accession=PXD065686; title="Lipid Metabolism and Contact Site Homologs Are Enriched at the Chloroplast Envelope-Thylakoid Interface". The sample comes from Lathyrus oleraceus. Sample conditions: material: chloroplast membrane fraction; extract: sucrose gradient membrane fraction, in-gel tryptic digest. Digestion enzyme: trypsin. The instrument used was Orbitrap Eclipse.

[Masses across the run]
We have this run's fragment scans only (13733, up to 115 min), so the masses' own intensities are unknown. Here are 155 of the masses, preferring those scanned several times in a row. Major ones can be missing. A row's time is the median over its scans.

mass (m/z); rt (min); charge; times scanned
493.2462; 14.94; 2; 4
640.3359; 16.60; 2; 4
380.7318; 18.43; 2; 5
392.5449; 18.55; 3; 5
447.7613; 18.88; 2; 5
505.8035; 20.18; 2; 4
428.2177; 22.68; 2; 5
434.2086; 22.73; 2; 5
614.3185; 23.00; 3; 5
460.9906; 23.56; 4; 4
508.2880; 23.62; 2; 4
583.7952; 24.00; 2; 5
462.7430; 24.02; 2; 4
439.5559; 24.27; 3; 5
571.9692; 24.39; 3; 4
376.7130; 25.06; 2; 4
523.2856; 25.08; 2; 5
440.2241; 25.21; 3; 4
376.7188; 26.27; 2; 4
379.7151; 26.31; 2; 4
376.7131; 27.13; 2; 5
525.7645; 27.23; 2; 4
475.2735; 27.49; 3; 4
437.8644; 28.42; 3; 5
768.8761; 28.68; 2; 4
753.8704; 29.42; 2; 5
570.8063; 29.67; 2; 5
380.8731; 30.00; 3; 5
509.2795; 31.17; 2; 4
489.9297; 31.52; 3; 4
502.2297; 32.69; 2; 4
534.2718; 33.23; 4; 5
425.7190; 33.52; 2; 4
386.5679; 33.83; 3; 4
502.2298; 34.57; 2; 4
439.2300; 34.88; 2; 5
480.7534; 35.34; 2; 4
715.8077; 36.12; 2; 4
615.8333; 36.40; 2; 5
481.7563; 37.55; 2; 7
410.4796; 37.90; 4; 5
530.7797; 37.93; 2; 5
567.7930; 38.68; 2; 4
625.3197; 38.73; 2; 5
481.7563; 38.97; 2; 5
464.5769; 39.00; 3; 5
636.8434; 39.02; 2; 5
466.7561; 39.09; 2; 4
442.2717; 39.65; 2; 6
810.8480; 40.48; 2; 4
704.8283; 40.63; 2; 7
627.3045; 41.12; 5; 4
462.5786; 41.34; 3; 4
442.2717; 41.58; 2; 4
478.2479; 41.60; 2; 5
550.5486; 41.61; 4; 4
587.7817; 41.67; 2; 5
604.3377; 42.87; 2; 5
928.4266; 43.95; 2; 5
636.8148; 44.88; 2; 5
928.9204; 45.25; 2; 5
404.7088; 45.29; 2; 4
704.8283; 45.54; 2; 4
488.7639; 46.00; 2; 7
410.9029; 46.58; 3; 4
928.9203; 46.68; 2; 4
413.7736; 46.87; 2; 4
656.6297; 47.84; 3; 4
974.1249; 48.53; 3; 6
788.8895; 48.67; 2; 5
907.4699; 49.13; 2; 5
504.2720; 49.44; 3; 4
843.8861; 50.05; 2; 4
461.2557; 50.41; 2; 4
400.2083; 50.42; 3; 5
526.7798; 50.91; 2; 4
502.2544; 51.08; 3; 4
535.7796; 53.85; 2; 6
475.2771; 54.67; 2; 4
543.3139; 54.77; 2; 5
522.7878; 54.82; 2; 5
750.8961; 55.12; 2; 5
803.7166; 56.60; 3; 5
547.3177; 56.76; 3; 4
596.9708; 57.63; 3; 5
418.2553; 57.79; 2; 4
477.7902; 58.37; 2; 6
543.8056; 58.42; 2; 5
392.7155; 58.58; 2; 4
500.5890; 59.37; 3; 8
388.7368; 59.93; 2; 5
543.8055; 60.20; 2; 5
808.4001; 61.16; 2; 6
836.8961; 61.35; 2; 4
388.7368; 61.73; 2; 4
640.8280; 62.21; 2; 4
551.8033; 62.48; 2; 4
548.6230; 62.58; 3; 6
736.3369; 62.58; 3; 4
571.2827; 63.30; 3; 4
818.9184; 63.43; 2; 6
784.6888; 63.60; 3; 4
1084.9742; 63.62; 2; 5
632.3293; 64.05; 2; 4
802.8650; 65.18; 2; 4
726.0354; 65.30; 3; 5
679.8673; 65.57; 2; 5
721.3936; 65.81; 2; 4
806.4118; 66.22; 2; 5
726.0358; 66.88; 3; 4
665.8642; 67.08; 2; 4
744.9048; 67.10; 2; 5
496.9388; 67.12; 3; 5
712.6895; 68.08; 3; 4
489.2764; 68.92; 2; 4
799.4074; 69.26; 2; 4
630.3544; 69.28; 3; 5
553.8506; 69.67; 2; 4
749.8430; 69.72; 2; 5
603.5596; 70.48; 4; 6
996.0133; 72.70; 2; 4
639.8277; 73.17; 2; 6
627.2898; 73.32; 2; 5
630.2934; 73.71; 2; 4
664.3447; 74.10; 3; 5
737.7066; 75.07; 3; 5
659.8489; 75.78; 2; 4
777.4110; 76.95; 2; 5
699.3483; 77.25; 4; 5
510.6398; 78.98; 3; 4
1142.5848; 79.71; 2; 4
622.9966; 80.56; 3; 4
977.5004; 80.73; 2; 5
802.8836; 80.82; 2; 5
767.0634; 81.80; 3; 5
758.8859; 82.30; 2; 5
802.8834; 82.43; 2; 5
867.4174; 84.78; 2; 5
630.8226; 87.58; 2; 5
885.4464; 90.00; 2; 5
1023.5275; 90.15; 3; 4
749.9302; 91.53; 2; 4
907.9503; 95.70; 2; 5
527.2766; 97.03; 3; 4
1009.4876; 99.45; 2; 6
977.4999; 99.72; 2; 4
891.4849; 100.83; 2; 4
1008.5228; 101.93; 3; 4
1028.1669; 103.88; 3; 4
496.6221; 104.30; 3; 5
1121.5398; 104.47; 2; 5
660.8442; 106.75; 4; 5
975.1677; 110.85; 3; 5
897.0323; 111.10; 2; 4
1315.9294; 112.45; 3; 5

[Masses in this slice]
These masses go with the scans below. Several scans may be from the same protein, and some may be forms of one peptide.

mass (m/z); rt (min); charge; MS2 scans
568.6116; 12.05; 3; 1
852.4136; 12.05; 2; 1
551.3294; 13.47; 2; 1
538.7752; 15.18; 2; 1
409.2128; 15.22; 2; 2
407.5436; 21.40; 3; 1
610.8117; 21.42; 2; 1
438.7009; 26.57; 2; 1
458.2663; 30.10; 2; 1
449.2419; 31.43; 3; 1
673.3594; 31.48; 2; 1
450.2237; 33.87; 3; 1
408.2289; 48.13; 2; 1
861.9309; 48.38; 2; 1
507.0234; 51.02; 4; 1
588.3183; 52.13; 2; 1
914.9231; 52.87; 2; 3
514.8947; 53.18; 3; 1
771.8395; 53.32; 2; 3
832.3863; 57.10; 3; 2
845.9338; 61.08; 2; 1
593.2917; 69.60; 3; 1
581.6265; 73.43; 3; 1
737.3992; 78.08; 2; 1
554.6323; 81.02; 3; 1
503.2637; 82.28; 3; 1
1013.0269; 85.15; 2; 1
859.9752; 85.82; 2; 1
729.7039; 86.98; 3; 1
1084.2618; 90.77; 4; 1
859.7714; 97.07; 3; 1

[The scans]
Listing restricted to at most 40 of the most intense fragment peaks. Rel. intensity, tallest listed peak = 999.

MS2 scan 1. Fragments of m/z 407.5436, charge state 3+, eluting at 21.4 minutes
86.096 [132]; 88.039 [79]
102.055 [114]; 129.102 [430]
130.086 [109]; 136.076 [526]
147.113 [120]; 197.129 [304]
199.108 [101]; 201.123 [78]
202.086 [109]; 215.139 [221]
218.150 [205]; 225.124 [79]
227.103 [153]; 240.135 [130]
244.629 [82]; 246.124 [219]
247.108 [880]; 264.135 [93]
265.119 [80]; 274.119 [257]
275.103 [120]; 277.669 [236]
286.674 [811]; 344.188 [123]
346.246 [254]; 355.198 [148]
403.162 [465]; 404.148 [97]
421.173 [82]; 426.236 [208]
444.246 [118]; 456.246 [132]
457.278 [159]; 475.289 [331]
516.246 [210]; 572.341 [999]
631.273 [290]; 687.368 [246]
Labelled peaks: 147.113 y1 | 218.150 y2 | 346.246 y3 | 475.289 y4 | 572.341 y5 | 286.674 y5++ | 687.368 y6 | 344.188 y6++ | 421.173 b3 | 129.102 y1-H2O | 130.086 y1-NH3 | 201.123 y2-NH3 | 457.278 y4-H2O | 277.669 y5-H2O++ | 456.246 y8-H2O++ | 274.119 b2-H2O | 275.103 b2-NH3 | 403.162 b3-H2O | 404.148 b3-NH3 | 516.246 b4-H2O | 631.273 b5-H2O | 264.135 a2 | 199.108 internal-PE-CO | 227.103 internal-PE | 355.198 internal-PEK | 426.236 internal-PEKA | 86.096 immonium L/I | 88.039 immonium D | 102.055 immonium E | 136.076 immonium Y
ID: QYEIDPEKAK
Match confidence: 0.99
Protein: Uncharacterized protein (KIW84_054628, A0A9D4WTL2)

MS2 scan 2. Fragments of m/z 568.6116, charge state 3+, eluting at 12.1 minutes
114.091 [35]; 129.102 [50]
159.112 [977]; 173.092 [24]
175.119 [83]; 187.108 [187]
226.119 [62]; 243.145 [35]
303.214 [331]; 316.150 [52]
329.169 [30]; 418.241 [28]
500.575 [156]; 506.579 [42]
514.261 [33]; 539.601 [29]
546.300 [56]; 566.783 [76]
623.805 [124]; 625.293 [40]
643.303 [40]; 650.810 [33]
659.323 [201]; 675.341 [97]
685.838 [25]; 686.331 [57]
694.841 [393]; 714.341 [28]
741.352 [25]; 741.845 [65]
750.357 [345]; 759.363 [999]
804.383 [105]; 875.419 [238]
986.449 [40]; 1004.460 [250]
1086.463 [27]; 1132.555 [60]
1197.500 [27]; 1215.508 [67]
Labelled peaks: 175.119 y1 | 303.214 y2 | 418.241 y3 | 546.300 y4 | 675.341 y5 | 804.383 y6 | 875.419 y7 | 1004.460 y8 | 1132.555 y9 | 566.783 y9++ | 623.805 y10++ | 659.323 y11++ | 694.841 y12++ | 759.363 y13++ | 506.579 y13+++ | 539.601 y14+++ | 187.108 b2 | 316.150 b3 | 329.169 y5-H2O++ | 986.449 y8-H2O | 650.810 y11-NH3++ | 685.838 y12-H2O++ | 686.331 y12-NH3++ | 750.357 y13-H2O++ | 159.112 a2 | 243.145 internal-NK
ID: SVEAANKEAEEQDKR
Match confidence: 0.99
Protein: Uncharacterized protein (KIW84_032151, A0A9D5B1U6)

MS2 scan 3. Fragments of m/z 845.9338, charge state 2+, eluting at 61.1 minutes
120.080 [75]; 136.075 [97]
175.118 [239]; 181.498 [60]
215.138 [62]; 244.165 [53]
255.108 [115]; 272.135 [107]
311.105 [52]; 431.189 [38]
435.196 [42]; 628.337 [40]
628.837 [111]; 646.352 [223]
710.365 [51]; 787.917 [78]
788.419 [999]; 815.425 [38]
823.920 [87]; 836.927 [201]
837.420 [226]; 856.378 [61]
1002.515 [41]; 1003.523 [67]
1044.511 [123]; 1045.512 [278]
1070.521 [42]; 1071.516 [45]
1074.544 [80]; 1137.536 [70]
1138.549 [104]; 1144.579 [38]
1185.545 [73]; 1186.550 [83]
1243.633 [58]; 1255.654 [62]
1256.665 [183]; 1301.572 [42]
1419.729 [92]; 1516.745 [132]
Labelled peaks: 175.118 y1 | 646.352 y6 | 1002.515 y9 | 1255.654 y12 | 628.337 y12++ | 787.917 y14++ | 272.135 b2 | 435.196 b3 | 1044.511 b9 | 431.189 y4-NH3 | 255.108 b2-NH3 | 836.927 precursor-NH3++ | 136.075 immonium Y | 628.837 y12++ isotope | 788.419 y14++ isotope | 1003.523 y9 isotope | 1045.512 b9 isotope | 1256.665 y12 isotope
ID: DRYPGVQIDVVGTDR selected as M+1
Match confidence: 0.90
Protein: Photosynthetic NDH subunit of subcomplex B 1 (KIW84_076945, A0A9D4VZ51)

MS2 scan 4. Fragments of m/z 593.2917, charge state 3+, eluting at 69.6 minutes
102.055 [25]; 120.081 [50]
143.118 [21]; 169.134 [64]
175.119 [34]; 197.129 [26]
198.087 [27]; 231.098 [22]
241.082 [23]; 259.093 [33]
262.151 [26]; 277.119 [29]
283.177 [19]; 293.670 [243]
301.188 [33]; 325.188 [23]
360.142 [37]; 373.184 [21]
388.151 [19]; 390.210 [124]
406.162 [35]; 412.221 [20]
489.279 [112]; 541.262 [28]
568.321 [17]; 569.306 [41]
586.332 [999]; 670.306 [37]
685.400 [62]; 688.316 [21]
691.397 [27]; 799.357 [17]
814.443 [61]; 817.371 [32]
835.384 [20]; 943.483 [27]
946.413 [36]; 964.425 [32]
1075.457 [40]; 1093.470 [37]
Labelled peaks: 175.119 y1 | 262.151 y2 | 390.210 y3 | 489.279 y4 | 586.332 y5 | 293.670 y5++ | 685.400 y6 | 814.443 y7 | 943.483 y8 | 688.316 b7 | 835.384 b8 | 964.425 b9 | 1093.470 b10 | 373.184 y3-NH3 | 568.321 y5-H2O | 569.306 y5-NH3 | 198.087 b3-H2O | 412.221 b5-H2O | 541.262 b6-H2O | 670.306 b7-H2O | 817.371 b8-H2O | 946.413 b9-H2O | 1075.457 b10-H2O | 169.134 internal-VP-CO | 197.129 internal-VP | 231.098 internal-TE | 241.082 internal-EE-H2O | 259.093 internal-EE | 277.119 internal-EF | 325.188 internal-PVQ | 360.142 internal-TEE | 388.151 internal-EEF-H2O | 406.162 internal-EEF | 102.055 immonium E | 120.081 immonium F
ID: GTGITEEFEEVPVQSR
Match confidence: 0.99
Protein: Photosynthesis system II assembly factor Ycf48/Hcf136-like domain-containing protein (KIW84_074030, A0A9D4ZY36)

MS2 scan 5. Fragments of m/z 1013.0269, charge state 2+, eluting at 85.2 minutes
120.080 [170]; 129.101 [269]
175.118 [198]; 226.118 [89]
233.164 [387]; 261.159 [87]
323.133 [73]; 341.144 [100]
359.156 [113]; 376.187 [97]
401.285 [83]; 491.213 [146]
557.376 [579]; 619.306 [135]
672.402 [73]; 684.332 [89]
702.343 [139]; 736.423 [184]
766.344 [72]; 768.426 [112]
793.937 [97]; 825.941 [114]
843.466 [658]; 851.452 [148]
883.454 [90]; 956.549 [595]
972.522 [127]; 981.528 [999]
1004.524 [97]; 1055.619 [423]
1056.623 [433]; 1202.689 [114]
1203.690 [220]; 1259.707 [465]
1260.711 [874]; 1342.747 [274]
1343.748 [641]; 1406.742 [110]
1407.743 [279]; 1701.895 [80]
Labelled peaks: 175.118 y1 | 401.285 y3 | 557.376 y5 | 672.402 y6 | 843.466 y8 | 956.549 y9 | 1055.619 y10 | 1202.689 y11 | 1259.707 y12 | 1406.742 y13 | 261.159 b2 | 376.187 b3 | 491.213 b4 | 619.306 b5 | 766.344 b6 | 768.426 y7-H2O | 1342.747 y13-CH4SO | 702.343 b6-CH4SO | 233.164 a2 | 359.156 internal-DDK | 120.080 immonium F | 1056.623 y10 isotope
ID: FIDDKM(ox)GFVLGNDGVLLR
Match confidence: 0.99
Protein: Photosynthesis system II assembly factor Ycf48/Hcf136-like domain-containing protein (KIW84_074030, A0A9D4ZY36)

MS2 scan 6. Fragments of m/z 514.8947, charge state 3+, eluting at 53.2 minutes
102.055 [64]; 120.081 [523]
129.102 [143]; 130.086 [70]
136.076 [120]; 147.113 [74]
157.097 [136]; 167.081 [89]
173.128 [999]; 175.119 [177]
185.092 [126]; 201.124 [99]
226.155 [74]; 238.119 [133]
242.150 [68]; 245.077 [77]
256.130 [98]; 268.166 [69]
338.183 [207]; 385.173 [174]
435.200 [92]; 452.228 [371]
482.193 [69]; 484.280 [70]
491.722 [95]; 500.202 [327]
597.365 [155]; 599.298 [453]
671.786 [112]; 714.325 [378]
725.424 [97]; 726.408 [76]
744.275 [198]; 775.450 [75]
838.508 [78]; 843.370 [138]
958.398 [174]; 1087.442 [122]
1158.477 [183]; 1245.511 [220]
Labelled peaks: 175.119 y1 | 338.183 y2 | 452.228 y3 | 599.298 y4 | 714.325 y5 | 843.370 y6 | 958.398 y7 | 1087.442 y8 | 1158.477 y9 | 1245.511 y10 | 671.786 y11++ | 201.124 b2 | 435.200 y3-NH3 | 173.128 a2 | 157.097 internal-PS-CO | 167.081 internal-PS-H2O | 185.092 internal-PS | 238.119 internal-PSA-H2O | 245.077 internal-ED | 256.130 internal-PSA | 385.173 internal-PSAE | 500.202 internal-PSAED | 102.055 immonium E | 120.081 immonium F | 136.076 immonium Y
ID: SIPSAEDEDFNYR
Match confidence: 0.99
Protein: Photosynthesis system II assembly factor Ycf48/Hcf136-like domain-containing protein (KIW84_074030, A0A9D4ZY36)

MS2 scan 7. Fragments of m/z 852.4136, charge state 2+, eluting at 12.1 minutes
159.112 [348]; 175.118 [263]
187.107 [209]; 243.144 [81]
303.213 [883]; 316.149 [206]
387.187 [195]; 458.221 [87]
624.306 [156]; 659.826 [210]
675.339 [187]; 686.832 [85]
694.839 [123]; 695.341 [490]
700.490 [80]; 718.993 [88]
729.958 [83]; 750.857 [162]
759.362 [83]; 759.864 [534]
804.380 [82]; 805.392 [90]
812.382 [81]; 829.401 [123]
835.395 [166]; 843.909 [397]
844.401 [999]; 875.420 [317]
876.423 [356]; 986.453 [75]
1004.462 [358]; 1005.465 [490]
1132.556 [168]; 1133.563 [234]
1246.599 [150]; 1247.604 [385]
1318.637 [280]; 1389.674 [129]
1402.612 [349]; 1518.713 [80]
Same neutral mass as scan 2, in a different charge state and at about the same time. Shared peaks include that scan's y2, y5, y6, y7, y8, y9, y12++ and y13++.
Labelled peaks: 175.118 y1 | 303.213 y2 | 675.339 y5 | 804.380 y6 | 875.420 y7 | 1004.462 y8 | 1132.556 y9 | 1246.599 y10 | 694.839 y12++ | 759.362 y13++ | 187.107 b2 | 316.149 b3 | 387.187 b4 | 458.221 b5 | 829.401 b8 | 986.453 y8-H2O | 812.382 b8-NH3 | 159.112 a2 | 243.144 internal-NK | 876.423 y7 isotope | 1133.563 y9 isotope
ID: SVEAANKEAEEQDKR
Match confidence: 0.99
Protein: Uncharacterized protein (KIW84_032151, A0A9D5B1U6)

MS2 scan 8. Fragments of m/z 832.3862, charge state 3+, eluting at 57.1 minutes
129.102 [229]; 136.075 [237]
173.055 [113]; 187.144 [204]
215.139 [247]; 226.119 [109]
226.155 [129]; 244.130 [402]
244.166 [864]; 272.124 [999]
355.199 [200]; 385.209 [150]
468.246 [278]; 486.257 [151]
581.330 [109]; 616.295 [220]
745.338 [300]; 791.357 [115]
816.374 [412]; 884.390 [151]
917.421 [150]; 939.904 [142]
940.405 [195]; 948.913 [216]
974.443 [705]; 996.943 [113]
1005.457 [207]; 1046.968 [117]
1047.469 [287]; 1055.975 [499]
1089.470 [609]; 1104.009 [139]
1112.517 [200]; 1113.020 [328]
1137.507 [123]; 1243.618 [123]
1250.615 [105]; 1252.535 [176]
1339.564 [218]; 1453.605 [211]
Labelled peaks: 244.166 y2 | 616.295 y5 | 745.338 y6 | 816.374 y7 | 917.421 y8 | 974.443 y9 | 1089.470 y10 | 1252.535 y11 | 1339.564 y12 | 1453.605 y13 | 791.357 y14++ | 884.390 y16++ | 948.913 y17++ | 1005.457 y18++ | 1055.975 y19++ | 1112.517 y20++ | 173.055 b2 | 272.124 b3 | 385.209 b4 | 486.257 b5 | 1243.618 b12 | 129.102 y1-H2O | 226.155 y2-H2O | 355.199 y3-H2O | 939.904 y17-H2O++ | 940.405 y17-NH3++ | 996.943 y18-NH3++ | 1046.968 y19-H2O++ | 1047.469 y19-NH3++ | 1104.009 y20-NH3++ | 468.246 b5-H2O | 581.330 b6-H2O | 244.130 a3 | 187.144 internal-IT-CO | 215.139 internal-IT | 136.075 immonium Y | 1113.020 y20++ isotope
ID: DGVITLEADKNSYDGTAENEEPK
Match confidence: 0.99
Protein: Cyanobacterial aminoacyl-tRNA synthetase CAAD domain-containing protein (KIW84_023003, A0A9D4YDW2)

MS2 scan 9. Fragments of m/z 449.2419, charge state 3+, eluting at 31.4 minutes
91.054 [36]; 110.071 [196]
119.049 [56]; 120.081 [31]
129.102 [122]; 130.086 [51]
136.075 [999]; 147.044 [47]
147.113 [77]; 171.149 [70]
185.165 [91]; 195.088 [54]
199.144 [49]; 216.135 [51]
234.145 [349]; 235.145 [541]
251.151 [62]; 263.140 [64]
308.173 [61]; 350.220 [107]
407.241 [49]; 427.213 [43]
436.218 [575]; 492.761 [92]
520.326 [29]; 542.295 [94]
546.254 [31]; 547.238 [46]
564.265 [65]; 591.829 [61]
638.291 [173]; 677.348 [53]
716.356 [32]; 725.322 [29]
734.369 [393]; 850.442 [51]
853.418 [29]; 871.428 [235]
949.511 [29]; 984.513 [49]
Labelled peaks: 147.113 y1 | 234.145 y2 | 564.265 y5 | 677.348 y6 | 734.369 y7 | 871.428 y8 | 436.218 y8++ | 984.513 y9 | 492.761 y9++ | 542.295 y10++ | 591.829 y11++ | 263.140 b2 | 129.102 y1-H2O | 130.086 y1-NH3 | 216.135 y2-H2O | 546.254 y5-H2O | 547.238 y5-NH3 | 716.356 y7-H2O | 853.418 y8-H2O | 427.213 y8-H2O++ | 235.145 a2 | 171.149 internal-VV-CO | 195.088 internal-HG | 199.144 internal-VV | 251.151 internal-IH | 308.173 internal-IHG | 350.220 internal-VIH | 407.241 internal-VIHG | 110.071 immonium H | 136.075 immonium Y
ID: YVVIHGIQSDSK
Match confidence: 0.99
Protein: Photosynthetic NDH subunit of subcomplex B 1 (KIW84_076945, A0A9D4VZ51)

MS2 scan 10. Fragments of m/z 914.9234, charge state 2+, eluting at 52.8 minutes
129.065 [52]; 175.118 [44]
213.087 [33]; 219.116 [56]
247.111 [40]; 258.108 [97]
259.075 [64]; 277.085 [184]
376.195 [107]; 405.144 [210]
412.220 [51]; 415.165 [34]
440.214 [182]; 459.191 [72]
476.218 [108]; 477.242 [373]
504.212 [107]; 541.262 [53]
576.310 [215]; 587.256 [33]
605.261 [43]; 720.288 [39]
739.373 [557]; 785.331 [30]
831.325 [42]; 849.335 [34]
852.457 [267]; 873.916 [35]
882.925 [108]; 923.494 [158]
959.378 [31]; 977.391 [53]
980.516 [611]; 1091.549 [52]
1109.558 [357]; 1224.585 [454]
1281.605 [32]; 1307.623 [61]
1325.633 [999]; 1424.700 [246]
Labelled peaks: 175.118 y1 | 376.195 y3 | 477.242 y4 | 576.310 y5 | 739.373 y6 | 852.457 y7 | 923.494 y8 | 980.516 y9 | 1109.558 y10 | 1224.585 y11 | 1325.633 y12 | 1424.700 y13 | 129.065 b2 | 258.108 b3 | 405.144 b4 | 504.212 b5 | 605.261 b6 | 720.288 b7 | 849.335 b8 | 977.391 b10 | 1091.549 y10-H2O | 1307.623 y12-H2O | 440.214 b5-CH4SO | 541.262 b6-CH4SO | 785.331 b8-CH4SO | 831.325 b8-H2O | 959.378 b10-H2O | 476.218 a5 | 882.925 precursor-CH4SO++ | 219.116 internal-M(ox)V-CO | 247.111 internal-M(ox)V | 259.075 internal-EM(ox)-H2O | 277.085 internal-EM(ox)
ID: GAEM(ox)VTDEGAIYVTSNR
Match confidence: 0.99
Protein: Photosynthesis system II assembly factor Ycf48/Hcf136-like domain-containing protein (KIW84_074030, A0A9D4ZY36)

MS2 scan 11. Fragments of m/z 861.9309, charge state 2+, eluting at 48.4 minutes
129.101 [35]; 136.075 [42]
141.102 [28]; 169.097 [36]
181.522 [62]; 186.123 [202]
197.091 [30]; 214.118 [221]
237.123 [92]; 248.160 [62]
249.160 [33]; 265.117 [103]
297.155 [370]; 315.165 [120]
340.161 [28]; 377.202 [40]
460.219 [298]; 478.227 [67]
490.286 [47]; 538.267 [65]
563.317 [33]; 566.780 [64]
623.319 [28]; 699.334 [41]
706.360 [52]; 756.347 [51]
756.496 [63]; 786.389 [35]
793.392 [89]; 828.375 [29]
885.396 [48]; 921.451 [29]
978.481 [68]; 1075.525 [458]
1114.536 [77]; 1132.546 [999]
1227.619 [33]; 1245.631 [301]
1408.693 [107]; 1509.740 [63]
Labelled peaks: 248.160 y2 | 377.202 y3 | 490.286 y4 | 706.360 y6 | 793.392 y7 | 921.451 y8 | 978.481 y9 | 1075.525 y10 | 538.267 y10++ | 1132.546 y11 | 566.780 y11++ | 1245.631 y12 | 623.319 y12++ | 1408.693 y13 | 1509.740 y14 | 214.118 b2 | 315.165 b3 | 478.227 b4 | 129.101 y1-H2O | 1114.536 y11-H2O | 1227.619 y12-H2O | 197.091 b2-NH3 | 297.155 b3-H2O | 460.219 b4-H2O | 186.123 a2 | 237.123 internal-TY-CO | 265.117 internal-TY | 340.161 internal-GPGQ | 136.075 immonium Y
ID: NVTYIGPGQSSEIETK
Match confidence: 0.99
Protein: Metallo-beta-lactamase domain-containing protein (KIW84_022515, A0A9D4YF41)

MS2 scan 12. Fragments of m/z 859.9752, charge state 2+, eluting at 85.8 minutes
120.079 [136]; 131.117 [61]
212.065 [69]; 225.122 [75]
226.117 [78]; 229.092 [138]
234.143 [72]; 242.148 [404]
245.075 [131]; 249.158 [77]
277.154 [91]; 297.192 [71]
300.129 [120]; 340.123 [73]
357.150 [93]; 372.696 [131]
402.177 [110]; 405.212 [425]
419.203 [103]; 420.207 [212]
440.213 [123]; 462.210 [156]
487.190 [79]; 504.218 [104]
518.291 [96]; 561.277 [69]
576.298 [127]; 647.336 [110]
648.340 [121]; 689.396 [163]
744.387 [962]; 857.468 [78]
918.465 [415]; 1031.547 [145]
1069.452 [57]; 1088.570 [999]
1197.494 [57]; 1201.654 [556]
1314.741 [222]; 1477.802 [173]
Labelled peaks: 689.396 y7 | 918.465 y9 | 1031.547 y10 | 1088.570 y11 | 1201.654 y12 | 1314.741 y13 | 1477.802 y14 | 242.148 b2 | 405.212 b3 | 518.291 b4 | 225.122 b2-NH3 | 249.158 internal-YL-CO | 277.154 internal-YL
ID: LQYLLGINDSTAAALR
Match confidence: 0.90
Protein: Protein TIC110, chloroplastic (TIC110, O24303)

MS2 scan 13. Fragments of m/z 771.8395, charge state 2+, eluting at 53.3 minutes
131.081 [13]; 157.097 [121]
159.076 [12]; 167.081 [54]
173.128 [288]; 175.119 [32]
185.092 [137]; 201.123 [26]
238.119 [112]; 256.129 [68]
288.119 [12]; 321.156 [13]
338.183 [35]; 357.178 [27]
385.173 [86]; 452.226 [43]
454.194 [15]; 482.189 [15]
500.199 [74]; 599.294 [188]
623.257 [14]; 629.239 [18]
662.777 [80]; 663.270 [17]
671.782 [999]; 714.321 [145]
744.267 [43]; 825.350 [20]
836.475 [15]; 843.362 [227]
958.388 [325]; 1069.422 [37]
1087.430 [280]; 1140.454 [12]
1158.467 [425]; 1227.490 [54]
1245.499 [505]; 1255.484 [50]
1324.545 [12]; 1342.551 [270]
Same neutral mass as scan 6, in a different charge state and at about the same time. Shared peaks include that scan's y4, y5, y6, y7, y8, y9, y10 and y11++.
Labelled peaks: 175.119 y1 | 338.183 y2 | 452.226 y3 | 599.294 y4 | 714.321 y5 | 843.362 y6 | 958.388 y7 | 1087.430 y8 | 1158.467 y9 | 1245.499 y10 | 623.257 y10++ | 1342.551 y11 | 671.782 y11++ | 201.123 b2 | 321.156 y2-NH3 | 825.350 y6-H2O | 1069.422 y8-H2O | 1140.454 y9-H2O | 1227.490 y10-H2O | 1324.545 y11-H2O | 662.777 y11-H2O++ | 663.270 y11-NH3++ | 173.128 a2 | 131.081 internal-SA-CO | 157.097 internal-PS-CO | 159.076 internal-SA | 167.081 internal-PS-H2O | 185.092 internal-PS | 238.119 internal-PSA-H2O | 256.129 internal-PSA | 288.119 internal-SAE | 385.173 internal-PSAE | 500.199 internal-PSAED | 629.239 internal-PSAEDE
ID: SIPSAEDEDFNYR
Match confidence: 0.99
Protein: Photosynthesis system II assembly factor Ycf48/Hcf136-like domain-containing protein (KIW84_074030, A0A9D4ZY36)

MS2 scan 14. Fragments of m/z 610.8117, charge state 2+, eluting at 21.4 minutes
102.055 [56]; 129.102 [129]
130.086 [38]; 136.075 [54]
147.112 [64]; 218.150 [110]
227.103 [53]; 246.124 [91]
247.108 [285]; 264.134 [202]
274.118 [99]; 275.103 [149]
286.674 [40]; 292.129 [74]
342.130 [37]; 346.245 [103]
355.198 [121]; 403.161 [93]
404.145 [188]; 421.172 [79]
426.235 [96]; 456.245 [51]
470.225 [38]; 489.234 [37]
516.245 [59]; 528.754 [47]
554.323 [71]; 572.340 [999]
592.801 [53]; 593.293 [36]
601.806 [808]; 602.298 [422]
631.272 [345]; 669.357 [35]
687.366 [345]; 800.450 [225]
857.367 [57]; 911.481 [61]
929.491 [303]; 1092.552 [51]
The same neutral mass as scan 1, at another charge and at about the same time. The peaks in common include that scan's b3, y1, y2, y3, y5, y5++ and y6.
Labelled peaks: 147.112 y1 | 218.150 y2 | 346.245 y3 | 572.340 y5 | 286.674 y5++ | 687.366 y6 | 800.450 y7 | 929.491 y8 | 1092.552 y9 | 292.129 b2 | 421.172 b3 | 129.102 y1-H2O | 130.086 y1-NH3 | 669.357 y6-H2O | 911.481 y8-H2O | 456.245 y8-H2O++ | 274.118 b2-H2O | 275.103 b2-NH3 | 403.161 b3-H2O | 404.145 b3-NH3 | 516.245 b4-H2O | 631.272 b5-H2O | 857.367 b7-H2O | 528.754 b9-H2O++ | 264.134 a2 | 601.806 precursor-H2O++ | 602.298 precursor-NH3++ | 227.103 internal-PE | 342.130 internal-DPE | 355.198 internal-PEK | 426.235 internal-PEKA | 470.225 internal-DPEK | 102.055 immonium E | 136.075 immonium Y
ID: QYEIDPEKAK
Match confidence: 0.99
Protein: Uncharacterized protein (KIW84_054628, A0A9D4WTL2)

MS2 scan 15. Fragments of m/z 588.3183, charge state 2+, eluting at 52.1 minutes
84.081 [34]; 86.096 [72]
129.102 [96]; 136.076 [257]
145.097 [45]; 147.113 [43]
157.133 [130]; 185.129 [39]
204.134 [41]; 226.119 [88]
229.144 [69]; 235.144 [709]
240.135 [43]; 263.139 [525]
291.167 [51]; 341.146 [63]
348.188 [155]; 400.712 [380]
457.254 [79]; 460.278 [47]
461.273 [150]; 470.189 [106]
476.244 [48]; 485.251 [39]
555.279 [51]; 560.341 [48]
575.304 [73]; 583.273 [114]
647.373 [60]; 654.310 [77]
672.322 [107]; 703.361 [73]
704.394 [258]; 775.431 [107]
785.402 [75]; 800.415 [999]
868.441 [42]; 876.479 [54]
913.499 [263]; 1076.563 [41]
Labelled peaks: 147.113 y1 | 460.278 y4 | 575.304 y5 | 703.361 y6 | 800.415 y7 | 400.712 y7++ | 913.499 y8 | 457.254 y8++ | 1076.563 y9 | 263.139 b2 | 129.102 y1-H2O | 235.144 a2 | 157.133 internal-LA-CO | 185.129 internal-LA | 226.119 internal-PQ | 341.146 internal-PQD | 470.189 internal-PQDE | 583.273 internal-PQDEL | 654.310 internal-PQDELA | 84.081 immonium K-NH3 | 86.096 immonium L/I | 136.076 immonium Y
ID: VYLPQDELAK
Match confidence: 0.99
Protein: 15-cis-phytoene synthase (KIW84_055405, A0A9D4WVP3)

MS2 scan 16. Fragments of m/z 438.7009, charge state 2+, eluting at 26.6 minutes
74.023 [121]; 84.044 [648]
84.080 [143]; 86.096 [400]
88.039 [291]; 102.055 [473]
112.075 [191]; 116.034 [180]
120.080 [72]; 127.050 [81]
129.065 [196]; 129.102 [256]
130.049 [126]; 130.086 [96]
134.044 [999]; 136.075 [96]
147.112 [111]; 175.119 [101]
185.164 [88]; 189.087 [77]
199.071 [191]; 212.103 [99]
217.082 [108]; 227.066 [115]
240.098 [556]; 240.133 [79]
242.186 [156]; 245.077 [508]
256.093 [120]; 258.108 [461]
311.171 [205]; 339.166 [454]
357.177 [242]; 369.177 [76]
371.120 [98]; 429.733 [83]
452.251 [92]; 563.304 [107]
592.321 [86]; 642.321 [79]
Labelled peaks: 134.044 y1 | 258.108 b2 | 357.177 b3 | 116.034 y1-H2O | 245.077 y2-H2O | 240.098 b2-H2O | 339.166 b3-H2O | 452.251 b4-H2O | 102.055 a1 | 189.087 internal-SE-CO | 199.071 internal-SE-H2O | 217.082 internal-SE | 84.044 immonium E-H2O | 86.096 immonium L/I | 88.039 immonium D
ID: EQVLGSED
Match confidence: 0.90
Protein: Cyanobacterial aminoacyl-tRNA synthetase CAAD domain-containing protein (KIW84_023003, A0A9D4YDW2)

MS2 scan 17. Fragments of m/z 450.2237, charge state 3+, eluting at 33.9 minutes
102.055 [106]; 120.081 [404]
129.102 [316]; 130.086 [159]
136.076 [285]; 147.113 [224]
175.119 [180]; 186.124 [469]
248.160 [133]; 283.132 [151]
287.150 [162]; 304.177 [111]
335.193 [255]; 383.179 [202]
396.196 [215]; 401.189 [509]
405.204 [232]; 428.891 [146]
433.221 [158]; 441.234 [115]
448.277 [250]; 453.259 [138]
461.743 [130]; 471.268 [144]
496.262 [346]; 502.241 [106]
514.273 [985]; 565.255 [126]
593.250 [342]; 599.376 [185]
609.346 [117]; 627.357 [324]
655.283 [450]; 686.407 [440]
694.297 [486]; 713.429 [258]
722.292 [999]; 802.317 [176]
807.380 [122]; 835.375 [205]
Labelled peaks: 147.113 y1 | 248.160 y2 | 335.193 y3 | 448.277 y4 | 405.204 y7++ | 655.283 b5 | 802.317 b6 | 129.102 y1-H2O | 130.086 y1-NH3 | 428.891 precursor-CH4SO+++ | 136.076 immonium Y
ID: GRYYDM(ox)VLSTK
Match confidence: 0.99
Protein: Photosynthetic NDH subunit of subcomplex B 1 (KIW84_076945, A0A9D4VZ51)

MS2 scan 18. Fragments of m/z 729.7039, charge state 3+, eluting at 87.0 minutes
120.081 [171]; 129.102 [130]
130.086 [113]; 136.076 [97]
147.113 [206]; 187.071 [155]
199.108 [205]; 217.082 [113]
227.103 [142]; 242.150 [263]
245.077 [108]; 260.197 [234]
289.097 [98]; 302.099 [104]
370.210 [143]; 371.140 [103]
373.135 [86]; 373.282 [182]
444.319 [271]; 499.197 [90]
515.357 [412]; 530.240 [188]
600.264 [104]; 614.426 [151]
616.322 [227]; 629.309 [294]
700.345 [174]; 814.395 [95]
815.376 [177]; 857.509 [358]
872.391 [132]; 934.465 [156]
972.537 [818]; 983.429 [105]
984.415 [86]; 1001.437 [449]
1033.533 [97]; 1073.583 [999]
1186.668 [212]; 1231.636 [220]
Labelled peaks: 147.113 y1 | 260.197 y2 | 373.282 y3 | 444.319 y4 | 515.357 y5 | 614.426 y6 | 857.509 y8 | 972.537 y9 | 1073.583 y10 | 1186.668 y11 | 242.150 b2 | 370.210 b3 | 530.240 b4 | 629.309 b5 | 700.345 b6 | 815.376 b7 | 872.391 b8 | 1001.437 b9 | 129.102 y1-H2O | 130.086 y1-NH3 | 983.429 b9-H2O | 984.415 b9-NH3 | 187.071 internal-AD | 217.082 internal-TD | 245.077 internal-DE | 289.097 internal-QC(cam) | 302.099 internal-DGE | 373.135 internal-ADGE
ID: LQQC(cam)VADGELTDENVAALLK
Match confidence: 0.99
Protein: Protein TIC110, chloroplastic (TIC110, O24303)

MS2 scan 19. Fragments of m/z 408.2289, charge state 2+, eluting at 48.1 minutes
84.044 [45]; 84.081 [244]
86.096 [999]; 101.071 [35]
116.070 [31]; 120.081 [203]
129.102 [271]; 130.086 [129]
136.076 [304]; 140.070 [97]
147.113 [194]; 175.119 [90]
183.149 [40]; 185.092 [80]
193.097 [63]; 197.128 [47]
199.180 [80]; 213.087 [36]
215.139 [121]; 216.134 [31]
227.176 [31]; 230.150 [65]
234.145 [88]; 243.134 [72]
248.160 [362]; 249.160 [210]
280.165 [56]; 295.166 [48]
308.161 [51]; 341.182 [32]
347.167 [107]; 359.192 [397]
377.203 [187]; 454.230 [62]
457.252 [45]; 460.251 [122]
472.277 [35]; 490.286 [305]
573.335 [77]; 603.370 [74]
Labelled peaks: 147.113 y1 | 248.160 y2 | 377.203 y3 | 490.286 y4 | 603.370 y5 | 213.087 b2 | 129.102 y1-H2O | 130.086 y1-NH3 | 230.150 y2-H2O | 359.192 y3-H2O | 472.277 y4-H2O | 308.161 b3-H2O | 84.044 a1 | 185.092 a2 | 197.128 internal-TL-H2O | 199.180 internal-LL-CO | 215.139 internal-TL | 227.176 internal-LL | 243.134 internal-LE | 84.081 immonium K-NH3 | 86.096 immonium L/I | 101.071 immonium Q
ID: (pyro)-QTLLETK
Match confidence: 0.99
Protein: Photosynthesis system II assembly factor Ycf48/Hcf136-like domain-containing protein (KIW84_074030, A0A9D4ZY36)

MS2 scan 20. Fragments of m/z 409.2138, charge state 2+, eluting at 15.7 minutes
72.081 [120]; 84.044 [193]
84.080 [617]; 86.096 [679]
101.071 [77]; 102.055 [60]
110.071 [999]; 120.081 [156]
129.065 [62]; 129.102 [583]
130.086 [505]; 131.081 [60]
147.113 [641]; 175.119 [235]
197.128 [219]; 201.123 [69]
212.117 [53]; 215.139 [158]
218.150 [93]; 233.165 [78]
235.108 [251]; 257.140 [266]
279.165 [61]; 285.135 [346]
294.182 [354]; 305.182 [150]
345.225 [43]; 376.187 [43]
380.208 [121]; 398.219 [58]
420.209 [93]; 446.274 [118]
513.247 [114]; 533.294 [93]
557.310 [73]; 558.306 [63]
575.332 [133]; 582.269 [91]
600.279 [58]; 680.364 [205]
Labelled peaks: 147.113 y1 | 218.150 y2 | 305.182 y3 | 420.209 y4 | 533.294 y5 | 680.364 y6 | 285.135 b2 | 398.219 b3 | 513.247 b4 | 600.279 b5 | 129.102 y1-H2O | 130.086 y1-NH3 | 201.123 y2-NH3 | 380.208 b3-H2O | 582.269 b5-H2O | 257.140 a2 | 376.187 internal-FLD | 84.080 immonium K-NH3 | 86.096 immonium L/I | 110.071 immonium H | 120.081 immonium F
ID: HFLDSAK
Match confidence: 0.99
Protein: Amine oxidase domain-containing protein (KIW84_015059, A0A9D5BPR0)

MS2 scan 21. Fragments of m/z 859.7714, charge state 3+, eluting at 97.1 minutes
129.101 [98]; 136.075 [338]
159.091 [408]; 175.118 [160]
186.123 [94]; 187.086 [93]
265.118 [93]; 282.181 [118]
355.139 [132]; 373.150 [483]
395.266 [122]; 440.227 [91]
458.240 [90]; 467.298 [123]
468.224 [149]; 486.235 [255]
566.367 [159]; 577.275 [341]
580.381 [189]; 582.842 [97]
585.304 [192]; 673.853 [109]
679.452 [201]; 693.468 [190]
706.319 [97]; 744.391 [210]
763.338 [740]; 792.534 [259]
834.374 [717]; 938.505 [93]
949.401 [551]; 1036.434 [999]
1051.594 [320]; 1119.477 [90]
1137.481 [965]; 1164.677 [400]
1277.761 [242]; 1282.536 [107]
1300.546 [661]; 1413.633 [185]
Labelled peaks: 175.118 y1 | 577.275 y4 | 706.319 y5 | 763.338 y6 | 834.374 y7 | 949.401 y8 | 1036.434 y9 | 1137.481 y10 | 1300.546 y11 | 1413.633 y12 | 373.150 b3 | 486.235 b4 | 585.304 b5 | 938.505 b9 | 1051.594 b10 | 1164.677 b11 | 582.842 b11++ | 1277.761 b12 | 1119.477 y10-H2O | 1282.536 y11-H2O | 355.139 b3-H2O | 468.224 b4-H2O | 458.240 a4 | 186.123 internal-GK | 265.118 internal-YT | 282.181 internal-PAI | 395.266 internal-PAIL | 136.075 immonium Y | 159.091 immonium W
ID: EGWIVGKPAILLYTSDAGESWER
Match confidence: 0.99
Protein: Photosynthesis system II assembly factor Ycf48/Hcf136-like domain-containing protein (KIW84_074030, A0A9D4ZY36)

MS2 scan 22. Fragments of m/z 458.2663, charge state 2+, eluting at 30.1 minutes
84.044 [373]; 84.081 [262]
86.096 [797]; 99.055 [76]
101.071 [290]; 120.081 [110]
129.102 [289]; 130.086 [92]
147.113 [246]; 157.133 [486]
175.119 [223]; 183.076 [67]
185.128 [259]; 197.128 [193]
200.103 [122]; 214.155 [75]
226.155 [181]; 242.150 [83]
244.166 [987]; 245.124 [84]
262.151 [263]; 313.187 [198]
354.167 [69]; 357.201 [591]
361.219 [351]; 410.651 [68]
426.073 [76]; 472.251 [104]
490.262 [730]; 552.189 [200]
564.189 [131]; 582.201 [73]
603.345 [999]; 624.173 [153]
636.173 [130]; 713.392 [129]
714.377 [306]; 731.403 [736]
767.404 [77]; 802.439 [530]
Labelled peaks: 175.119 y1 | 262.151 y2 | 361.219 y3 | 490.262 y4 | 603.345 y5 | 731.403 y6 | 802.439 y7 | 185.128 b2 | 313.187 b3 | 245.124 y2-NH3 | 472.251 y4-H2O | 713.392 y6-H2O | 714.377 y6-NH3 | 357.201 y6-H2O++ | 157.133 a2 | 200.103 internal-AQ | 214.155 internal-QL-CO | 242.150 internal-QL | 84.044 immonium E-H2O | 86.096 immonium L/I | 101.071 immonium Q
ID: LAQLEVSR
Match confidence: 0.99
Protein: (S)-ureidoglycine aminohydrolase cupin domain-containing protein (KIW84_064325, A0A9D4W9W9)

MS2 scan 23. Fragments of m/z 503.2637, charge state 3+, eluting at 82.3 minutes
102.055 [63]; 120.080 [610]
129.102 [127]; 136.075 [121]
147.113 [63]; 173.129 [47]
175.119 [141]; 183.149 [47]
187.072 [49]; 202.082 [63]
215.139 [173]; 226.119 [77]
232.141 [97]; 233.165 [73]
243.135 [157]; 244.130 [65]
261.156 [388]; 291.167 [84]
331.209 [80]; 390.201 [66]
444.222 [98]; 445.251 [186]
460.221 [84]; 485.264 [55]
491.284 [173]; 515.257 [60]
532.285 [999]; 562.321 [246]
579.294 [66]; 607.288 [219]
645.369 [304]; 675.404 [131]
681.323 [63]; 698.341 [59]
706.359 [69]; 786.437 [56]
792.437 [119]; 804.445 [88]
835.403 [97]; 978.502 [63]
Labelled peaks: 175.119 y1 | 232.141 y2 | 331.209 y3 | 445.251 y4 | 532.285 y5 | 645.369 y6 | 792.437 y7 | 978.502 y9 | 243.135 b2 | 515.257 y5-NH3 | 698.341 b7-H2O | 215.139 a2 | 187.072 internal-GE | 202.082 internal-SN | 390.201 internal-EFL | 102.055 immonium E | 120.080 immonium F
ID: IESTVGEFLSNVGR
Match confidence: 0.99
Protein: Uncharacterized protein (KIW84_076661, A0A9D4VX45)

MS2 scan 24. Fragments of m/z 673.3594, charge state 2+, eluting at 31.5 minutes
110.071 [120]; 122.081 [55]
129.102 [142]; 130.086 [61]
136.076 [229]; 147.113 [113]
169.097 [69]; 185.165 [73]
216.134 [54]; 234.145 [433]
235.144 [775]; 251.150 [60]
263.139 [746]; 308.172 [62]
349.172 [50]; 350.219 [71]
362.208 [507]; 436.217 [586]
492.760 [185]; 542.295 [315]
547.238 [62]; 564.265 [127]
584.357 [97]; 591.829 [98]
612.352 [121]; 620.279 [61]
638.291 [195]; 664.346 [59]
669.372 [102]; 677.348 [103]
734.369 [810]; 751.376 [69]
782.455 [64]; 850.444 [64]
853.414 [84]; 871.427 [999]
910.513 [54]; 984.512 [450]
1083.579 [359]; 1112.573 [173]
Same neutral mass as scan 9, in a different charge state and at about the same time. Recurring here: that scan's y6, y7, y8, y8++, y9, y9++, y10++ and y11++.
Labelled peaks: 147.113 y1 | 234.145 y2 | 349.172 y3 | 564.265 y5 | 677.348 y6 | 734.369 y7 | 871.427 y8 | 436.217 y8++ | 984.512 y9 | 492.760 y9++ | 1083.579 y10 | 542.295 y10++ | 591.829 y11++ | 263.139 b2 | 362.208 b3 | 612.352 b5 | 669.372 b6 | 782.455 b7 | 910.513 b8 | 1112.573 b10 | 129.102 y1-H2O | 130.086 y1-NH3 | 216.134 y2-H2O | 547.238 y5-NH3 | 853.414 y8-H2O | 235.144 a2 | 584.357 a5 | 251.150 internal-IH | 308.172 internal-IHG | 350.219 internal-VIH | 110.071 immonium H | 136.076 immonium Y
ID: YVVIHGIQSDSK
Match confidence: 0.99
Protein: Photosynthetic NDH subunit of subcomplex B 1 (KIW84_076945, A0A9D4VZ51)

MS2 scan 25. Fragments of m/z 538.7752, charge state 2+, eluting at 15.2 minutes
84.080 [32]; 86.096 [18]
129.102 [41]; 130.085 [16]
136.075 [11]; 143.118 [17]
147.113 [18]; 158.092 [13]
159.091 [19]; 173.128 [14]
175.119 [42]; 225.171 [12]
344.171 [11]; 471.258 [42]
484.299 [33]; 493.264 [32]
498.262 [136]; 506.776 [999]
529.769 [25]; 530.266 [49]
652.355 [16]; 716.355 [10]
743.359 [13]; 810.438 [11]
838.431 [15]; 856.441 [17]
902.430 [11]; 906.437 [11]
Labelled peaks: 175.119 y1 | 716.355 b6 | 902.430 b7 | 158.092 y1-NH3 | 344.171 y2-NH3 | 743.359 y6-CH4SO | 856.441 y7-CH4SO | 652.355 b6-CH4SO | 838.431 b7-CH4SO | 506.776 precursor-CH4SO++ | 529.769 precursor-H2O++ | 530.266 precursor-NH3++ | 86.096 immonium L/I | 159.091 immonium W
ID: RIQNM(ox)GWR
Match confidence: 0.90
Protein: Photosynthesis system II assembly factor Ycf48/Hcf136-like domain-containing protein (KIW84_074030, A0A9D4ZY36)

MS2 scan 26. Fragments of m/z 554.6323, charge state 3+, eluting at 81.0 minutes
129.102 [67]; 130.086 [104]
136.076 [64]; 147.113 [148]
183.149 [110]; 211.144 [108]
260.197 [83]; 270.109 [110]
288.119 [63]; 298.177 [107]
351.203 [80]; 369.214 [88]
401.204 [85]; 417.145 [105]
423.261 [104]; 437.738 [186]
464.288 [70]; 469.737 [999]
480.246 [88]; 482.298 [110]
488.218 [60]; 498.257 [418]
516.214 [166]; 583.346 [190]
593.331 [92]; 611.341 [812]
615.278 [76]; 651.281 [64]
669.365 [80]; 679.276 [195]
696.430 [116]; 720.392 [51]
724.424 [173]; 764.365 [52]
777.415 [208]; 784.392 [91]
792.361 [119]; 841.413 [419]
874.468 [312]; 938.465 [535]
Labelled peaks: 147.113 y1 | 260.197 y2 | 423.261 y3 | 669.365 y5 | 784.392 y6 | 841.413 y7 | 938.465 y8 | 469.737 y8++ | 211.144 b2 | 482.298 b5 | 611.341 b6 | 724.424 b7 | 129.102 y1-H2O | 130.086 y1-NH3 | 720.392 y6-CH4SO | 777.415 y7-CH4SO | 874.468 y8-CH4SO | 437.738 y8-CH4SO++ | 464.288 b5-H2O | 593.331 b6-H2O | 183.149 a2 | 583.346 a6 | 696.430 a7 | 270.109 internal-PGD | 288.119 internal-SAE | 298.177 internal-PLS | 369.214 internal-PLSA | 401.204 internal-LSAE | 417.145 internal-PGDM(ox) | 498.257 internal-PLSAE | 516.214 internal-PGDM(ox)V | 679.276 internal-PGDM(ox)VY | 136.076 immonium Y
ID: IPLSAELPGDM(ox)VYIK
Match confidence: 0.99
Protein: Photosynthesis system II assembly factor Ycf48/Hcf136-like domain-containing protein (KIW84_074030, A0A9D4ZY36)

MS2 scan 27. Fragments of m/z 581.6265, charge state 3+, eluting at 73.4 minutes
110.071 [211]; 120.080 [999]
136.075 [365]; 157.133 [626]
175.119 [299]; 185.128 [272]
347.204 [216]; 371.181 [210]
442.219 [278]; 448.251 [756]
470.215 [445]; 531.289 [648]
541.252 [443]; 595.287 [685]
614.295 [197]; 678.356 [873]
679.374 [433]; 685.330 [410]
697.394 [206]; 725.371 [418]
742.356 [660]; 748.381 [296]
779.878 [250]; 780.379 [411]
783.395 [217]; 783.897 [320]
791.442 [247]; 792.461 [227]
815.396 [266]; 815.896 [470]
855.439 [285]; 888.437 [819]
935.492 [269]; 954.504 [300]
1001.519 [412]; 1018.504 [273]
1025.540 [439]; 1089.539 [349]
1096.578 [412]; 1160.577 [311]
Labelled peaks: 175.119 y1 | 347.204 y3 | 448.251 y4 | 595.287 y5 | 742.356 y6 | 855.439 y7 | 1018.504 y8 | 1089.539 y9 | 1160.577 y10 | 779.878 y14++ | 815.396 y15++ | 185.128 b2 | 725.371 b8 | 888.437 b9 | 1001.519 b10 | 531.289 y5-CH4SO | 678.356 y6-CH4SO | 791.442 y7-CH4SO | 954.504 y8-CH4SO | 1025.540 y9-CH4SO | 1096.578 y10-CH4SO | 783.395 y15-CH4SO++ | 157.133 a2 | 110.071 immonium H | 120.080 immonium F | 136.075 immonium Y | 780.379 y14++ isotope | 783.897 y15-CH4SO++ isotope | 815.896 y15++ isotope
ID: LAGFGHAAYLFM(ox)TTAR
Match confidence: 0.99
Protein: Photosynthetic NDH subunit of subcomplex B 1 (KIW84_076945, A0A9D4VZ51)

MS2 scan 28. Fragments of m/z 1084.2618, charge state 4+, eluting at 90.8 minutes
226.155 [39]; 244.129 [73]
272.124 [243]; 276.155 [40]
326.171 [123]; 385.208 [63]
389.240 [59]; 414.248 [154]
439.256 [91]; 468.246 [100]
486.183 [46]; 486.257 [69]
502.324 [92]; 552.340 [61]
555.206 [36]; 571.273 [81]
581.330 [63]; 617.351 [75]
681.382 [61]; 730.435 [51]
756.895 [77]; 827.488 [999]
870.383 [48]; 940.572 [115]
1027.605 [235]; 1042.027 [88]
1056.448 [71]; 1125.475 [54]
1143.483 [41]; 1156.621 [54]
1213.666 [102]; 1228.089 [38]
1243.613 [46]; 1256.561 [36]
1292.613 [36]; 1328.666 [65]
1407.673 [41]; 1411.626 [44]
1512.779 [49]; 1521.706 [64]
Against scan 8, this peptide measures about 1838.88 Da heavier. Shared peaks include scan 8's b3, b4, b5 and b12.
Labelled peaks: 276.155 y2 | 389.240 y3 | 502.324 y4 | 617.351 y5 | 730.435 y6 | 827.488 y7 | 414.248 y7++ | 940.572 y8 | 1027.605 y9 | 1213.666 y11 | 1512.779 y14 | 756.895 y14++ | 1042.027 y19++ | 1228.089 y22++ | 1292.613 y23++ | 272.124 b3 | 385.208 b4 | 486.257 b5 | 1243.613 b12 | 1521.706 b14 | 1411.626 b26++ | 468.246 b5-H2O | 581.330 b6-H2O | 244.129 a3 | 226.155 internal-PK | 326.171 internal-PLD | 439.256 internal-LPLD | 486.183 internal-PSDGE | 552.340 internal-PLDLL | 571.273 internal-PKEES | 681.382 internal-PLDLLE
ID: DGVITLEADKNSYDGTAENEEPKEESPSDGESLPLDLLEK
Match confidence: 0.90
Protein: Cyanobacterial aminoacyl-tRNA synthetase CAAD domain-containing protein (KIW84_023003, A0A9D4YDW2)

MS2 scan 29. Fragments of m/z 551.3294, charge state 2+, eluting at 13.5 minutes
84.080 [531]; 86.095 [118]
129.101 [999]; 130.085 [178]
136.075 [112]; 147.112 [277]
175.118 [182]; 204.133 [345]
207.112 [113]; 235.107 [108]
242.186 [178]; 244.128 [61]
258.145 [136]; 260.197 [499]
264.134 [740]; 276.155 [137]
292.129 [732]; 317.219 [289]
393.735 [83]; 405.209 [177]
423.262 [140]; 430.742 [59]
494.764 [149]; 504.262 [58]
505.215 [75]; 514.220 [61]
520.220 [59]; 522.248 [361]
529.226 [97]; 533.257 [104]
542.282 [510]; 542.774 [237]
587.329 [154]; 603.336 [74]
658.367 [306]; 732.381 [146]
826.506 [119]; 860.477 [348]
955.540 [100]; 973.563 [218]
Labelled peaks: 147.112 y1 | 276.155 y2 | 504.262 y4 | 603.336 y5 | 732.381 y6 | 860.477 y7 | 430.742 y7++ | 973.563 y8 | 242.186 b2 | 826.506 b7 | 955.540 b8 | 129.101 y1-H2O | 130.085 y1-NH3 | 258.145 y2-H2O | 244.128 y4-NH3++ | 84.080 immonium K-NH3 | 86.095 immonium L/I
ID: KLKEVVEEK
Match confidence: 0.99
Protein: Photosynthetic NDH subunit of subcomplex B 1 (KIW84_076945, A0A9D4VZ51)

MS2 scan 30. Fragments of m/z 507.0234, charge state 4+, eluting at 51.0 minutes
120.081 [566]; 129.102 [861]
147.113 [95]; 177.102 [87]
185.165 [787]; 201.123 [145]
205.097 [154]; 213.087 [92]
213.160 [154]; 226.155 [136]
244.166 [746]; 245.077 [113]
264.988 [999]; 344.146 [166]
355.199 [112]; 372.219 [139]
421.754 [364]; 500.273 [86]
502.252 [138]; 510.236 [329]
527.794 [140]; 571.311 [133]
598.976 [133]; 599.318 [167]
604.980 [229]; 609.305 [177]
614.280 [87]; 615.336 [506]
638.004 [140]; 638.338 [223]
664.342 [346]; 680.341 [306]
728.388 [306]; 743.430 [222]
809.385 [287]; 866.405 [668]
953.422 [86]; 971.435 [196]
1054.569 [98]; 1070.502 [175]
Labelled peaks: 147.113 y1 | 244.166 y2 | 502.252 y4 | 615.336 y5 | 743.430 y6 | 372.219 y6++ | 421.754 y7++ | 527.794 y9++ | 571.311 y10++ | 664.342 y12++ | 728.388 y13++ | 604.980 y16+++ | 638.004 y17+++ | 213.160 b2 | 129.102 y1-H2O | 226.155 y2-H2O | 355.199 y3-H2O | 185.165 a2 | 213.087 internal-PD | 245.077 internal-ED | 344.146 internal-VED | 500.273 internal-KIEE | 638.338 y17+++ isotope
ID: LVEDIKGESPDVKIEEPK
Match confidence: 0.99
Protein: Protein TIC110, chloroplastic (TIC110, O24303)

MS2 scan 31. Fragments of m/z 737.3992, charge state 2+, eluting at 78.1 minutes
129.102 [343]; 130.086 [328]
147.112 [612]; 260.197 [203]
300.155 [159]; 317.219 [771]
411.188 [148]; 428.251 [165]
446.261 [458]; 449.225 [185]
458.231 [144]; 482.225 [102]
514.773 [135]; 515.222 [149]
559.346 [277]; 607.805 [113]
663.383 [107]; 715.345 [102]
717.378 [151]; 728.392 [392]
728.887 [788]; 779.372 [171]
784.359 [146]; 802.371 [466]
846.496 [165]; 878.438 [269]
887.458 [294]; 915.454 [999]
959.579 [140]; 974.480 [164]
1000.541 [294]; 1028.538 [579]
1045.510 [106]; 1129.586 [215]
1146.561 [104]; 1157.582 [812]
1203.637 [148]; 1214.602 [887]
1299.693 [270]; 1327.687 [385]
Labelled peaks: 147.112 y1 | 260.197 y2 | 317.219 y3 | 446.261 y4 | 559.346 y5 | 846.496 y8 | 959.579 y9 | 1203.637 y11 | 515.222 b4 | 715.345 b6 | 802.371 b7 | 915.454 b8 | 458.231 b8++ | 1028.538 b9 | 514.773 b9++ | 1157.582 b10 | 1214.602 b11 | 607.805 b11++ | 1327.687 b12 | 129.102 y1-H2O | 130.086 y1-NH3 | 428.251 y4-H2O | 784.359 b7-H2O | 449.225 b8-H2O++ | 887.458 a8 | 1000.541 a9 | 1129.586 a10 | 1299.693 a12 | 728.392 precursor-H2O++ | 728.887 precursor-NH3++
ID: NRDELSSIIEGLK
Match confidence: 0.99
Protein: Cyanobacterial aminoacyl-tRNA synthetase CAAD domain-containing protein (KIW84_023003, A0A9D4YDW2)
Another precursor seems to contribute: LGEHNIDVLEGNEQFINAAK (3+), giving 300.155 b3 | 663.383 y6 | 779.372 b7 | 878.438 b8

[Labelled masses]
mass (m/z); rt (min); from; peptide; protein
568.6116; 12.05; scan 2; SVEAANKEAEEQDKR; Uncharacterized protein (A0A9D5B1U6)
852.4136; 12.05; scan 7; SVEAANKEAEEQDKR; Uncharacterized protein (A0A9D5B1U6)
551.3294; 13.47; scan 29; KLKEVVEEK; Photosynthetic NDH subunit of subcomplex B 1 (A0A9D4VZ51)
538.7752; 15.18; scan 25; RIQNM(ox)GWR; Photosynthesis system II assembly factor Ycf48/Hcf136-like domain-containing protein (A0A9D4ZY36)
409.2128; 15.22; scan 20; HFLDSAK; Amine oxidase domain-containing protein (A0A9D5BPR0)
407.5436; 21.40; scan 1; QYEIDPEKAK; Uncharacterized protein (A0A9D4WTL2)
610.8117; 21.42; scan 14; QYEIDPEKAK; Uncharacterized protein (A0A9D4WTL2)
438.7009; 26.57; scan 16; EQVLGSED; Cyanobacterial aminoacyl-tRNA synthetase CAAD domain-containing protein (A0A9D4YDW2)
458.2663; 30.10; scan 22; LAQLEVSR; (S)-ureidoglycine aminohydrolase cupin domain-containing protein (A0A9D4W9W9)
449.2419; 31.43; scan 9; YVVIHGIQSDSK; Photosynthetic NDH subunit of subcomplex B 1 (A0A9D4VZ51)
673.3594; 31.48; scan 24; YVVIHGIQSDSK; Photosynthetic NDH subunit of subcomplex B 1 (A0A9D4VZ51)
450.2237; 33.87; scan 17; GRYYDM(ox)VLSTK; Photosynthetic NDH subunit of subcomplex B 1 (A0A9D4VZ51)
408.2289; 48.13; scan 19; (pyro)-QTLLETK; Photosynthesis system II assembly factor Ycf48/Hcf136-like domain-containing protein (A0A9D4ZY36)
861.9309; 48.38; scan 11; NVTYIGPGQSSEIETK; Metallo-beta-lactamase domain-containing protein (A0A9D4YF41)
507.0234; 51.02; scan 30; LVEDIKGESPDVKIEEPK; TIC110
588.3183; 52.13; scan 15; VYLPQDELAK; 15-cis-phytoene synthase (A0A9D4WVP3)
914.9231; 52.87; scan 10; GAEM(ox)VTDEGAIYVTSNR; Photosynthesis system II assembly factor Ycf48/Hcf136-like domain-containing protein (A0A9D4ZY36)
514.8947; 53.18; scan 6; SIPSAEDEDFNYR; Photosynthesis system II assembly factor Ycf48/Hcf136-like domain-containing protein (A0A9D4ZY36)
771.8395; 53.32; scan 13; SIPSAEDEDFNYR; Photosynthesis system II assembly factor Ycf48/Hcf136-like domain-containing protein (A0A9D4ZY36)
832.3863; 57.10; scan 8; DGVITLEADKNSYDGTAENEEPK; Cyanobacterial aminoacyl-tRNA synthetase CAAD domain-containing protein (A0A9D4YDW2)
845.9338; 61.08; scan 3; DRYPGVQIDVVGTDR selected as M+1; Photosynthetic NDH subunit of subcomplex B 1 (A0A9D4VZ51)
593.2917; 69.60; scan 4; GTGITEEFEEVPVQSR; Photosynthesis system II assembly factor Ycf48/Hcf136-like domain-containing protein (A0A9D4ZY36)
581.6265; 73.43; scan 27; LAGFGHAAYLFM(ox)TTAR; Photosynthetic NDH subunit of subcomplex B 1 (A0A9D4VZ51)
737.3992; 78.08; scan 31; NRDELSSIIEGLK; Cyanobacterial aminoacyl-tRNA synthetase CAAD domain-containing protein (A0A9D4YDW2)
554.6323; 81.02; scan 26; IPLSAELPGDM(ox)VYIK; Photosynthesis system II assembly factor Ycf48/Hcf136-like domain-containing protein (A0A9D4ZY36)
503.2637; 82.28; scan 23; IESTVGEFLSNVGR; Uncharacterized protein (A0A9D4VX45)
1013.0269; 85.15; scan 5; FIDDKM(ox)GFVLGNDGVLLR; Photosynthesis system II assembly factor Ycf48/Hcf136-like domain-containing protein (A0A9D4ZY36)
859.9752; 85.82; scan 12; LQYLLGINDSTAAALR; TIC110
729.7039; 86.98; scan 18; LQQC(cam)VADGELTDENVAALLK; TIC110
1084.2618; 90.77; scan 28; DGVITLEADKNSYDGTAENEEPKEESPSDGESLPLDLLEK; Cyanobacterial aminoacyl-tRNA synthetase CAAD domain-containing protein (A0A9D4YDW2)
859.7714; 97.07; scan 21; EGWIVGKPAILLYTSDAGESWER; Photosynthesis system II assembly factor Ycf48/Hcf136-like domain-containing protein (A0A9D4ZY36)

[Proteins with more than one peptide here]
- Scans 3, 9, 17, 24, 27 and 29: 5 peptides of Photosynthetic NDH subunit of subcomplex B 1 (KIW84_076945, A0A9D4VZ51). These scans cover residues 150-164, 202-228, 295-303 and 314-325 of its 469 residues.
- Scans 4, 5, 6, 10, 13, 19, 21, 25 and 26: 8 peptides of Photosynthesis system II assembly factor Ycf48/Hcf136-like domain-containing protein (KIW84_074030, A0A9D4ZY36). These scans cover residues 109-115, 125-137, 147-184, 190-206, 281-288, 307-322 and 374-391 of its 394 residues.
- Scans 8, 16, 28 and 31: 4 peptides of Cyanobacterial aminoacyl-tRNA synthetase CAAD domain-containing protein (KIW84_023003, A0A9D4YDW2). These scans cover residues 156-195 and 260-280 of its 280 residues.
- Scans 12, 18 and 30: 3 peptides of Protein TIC110, chloroplastic (TIC110, O24303). These scans cover residues 504-523, 630-647 and 964-979 of its 996 residues.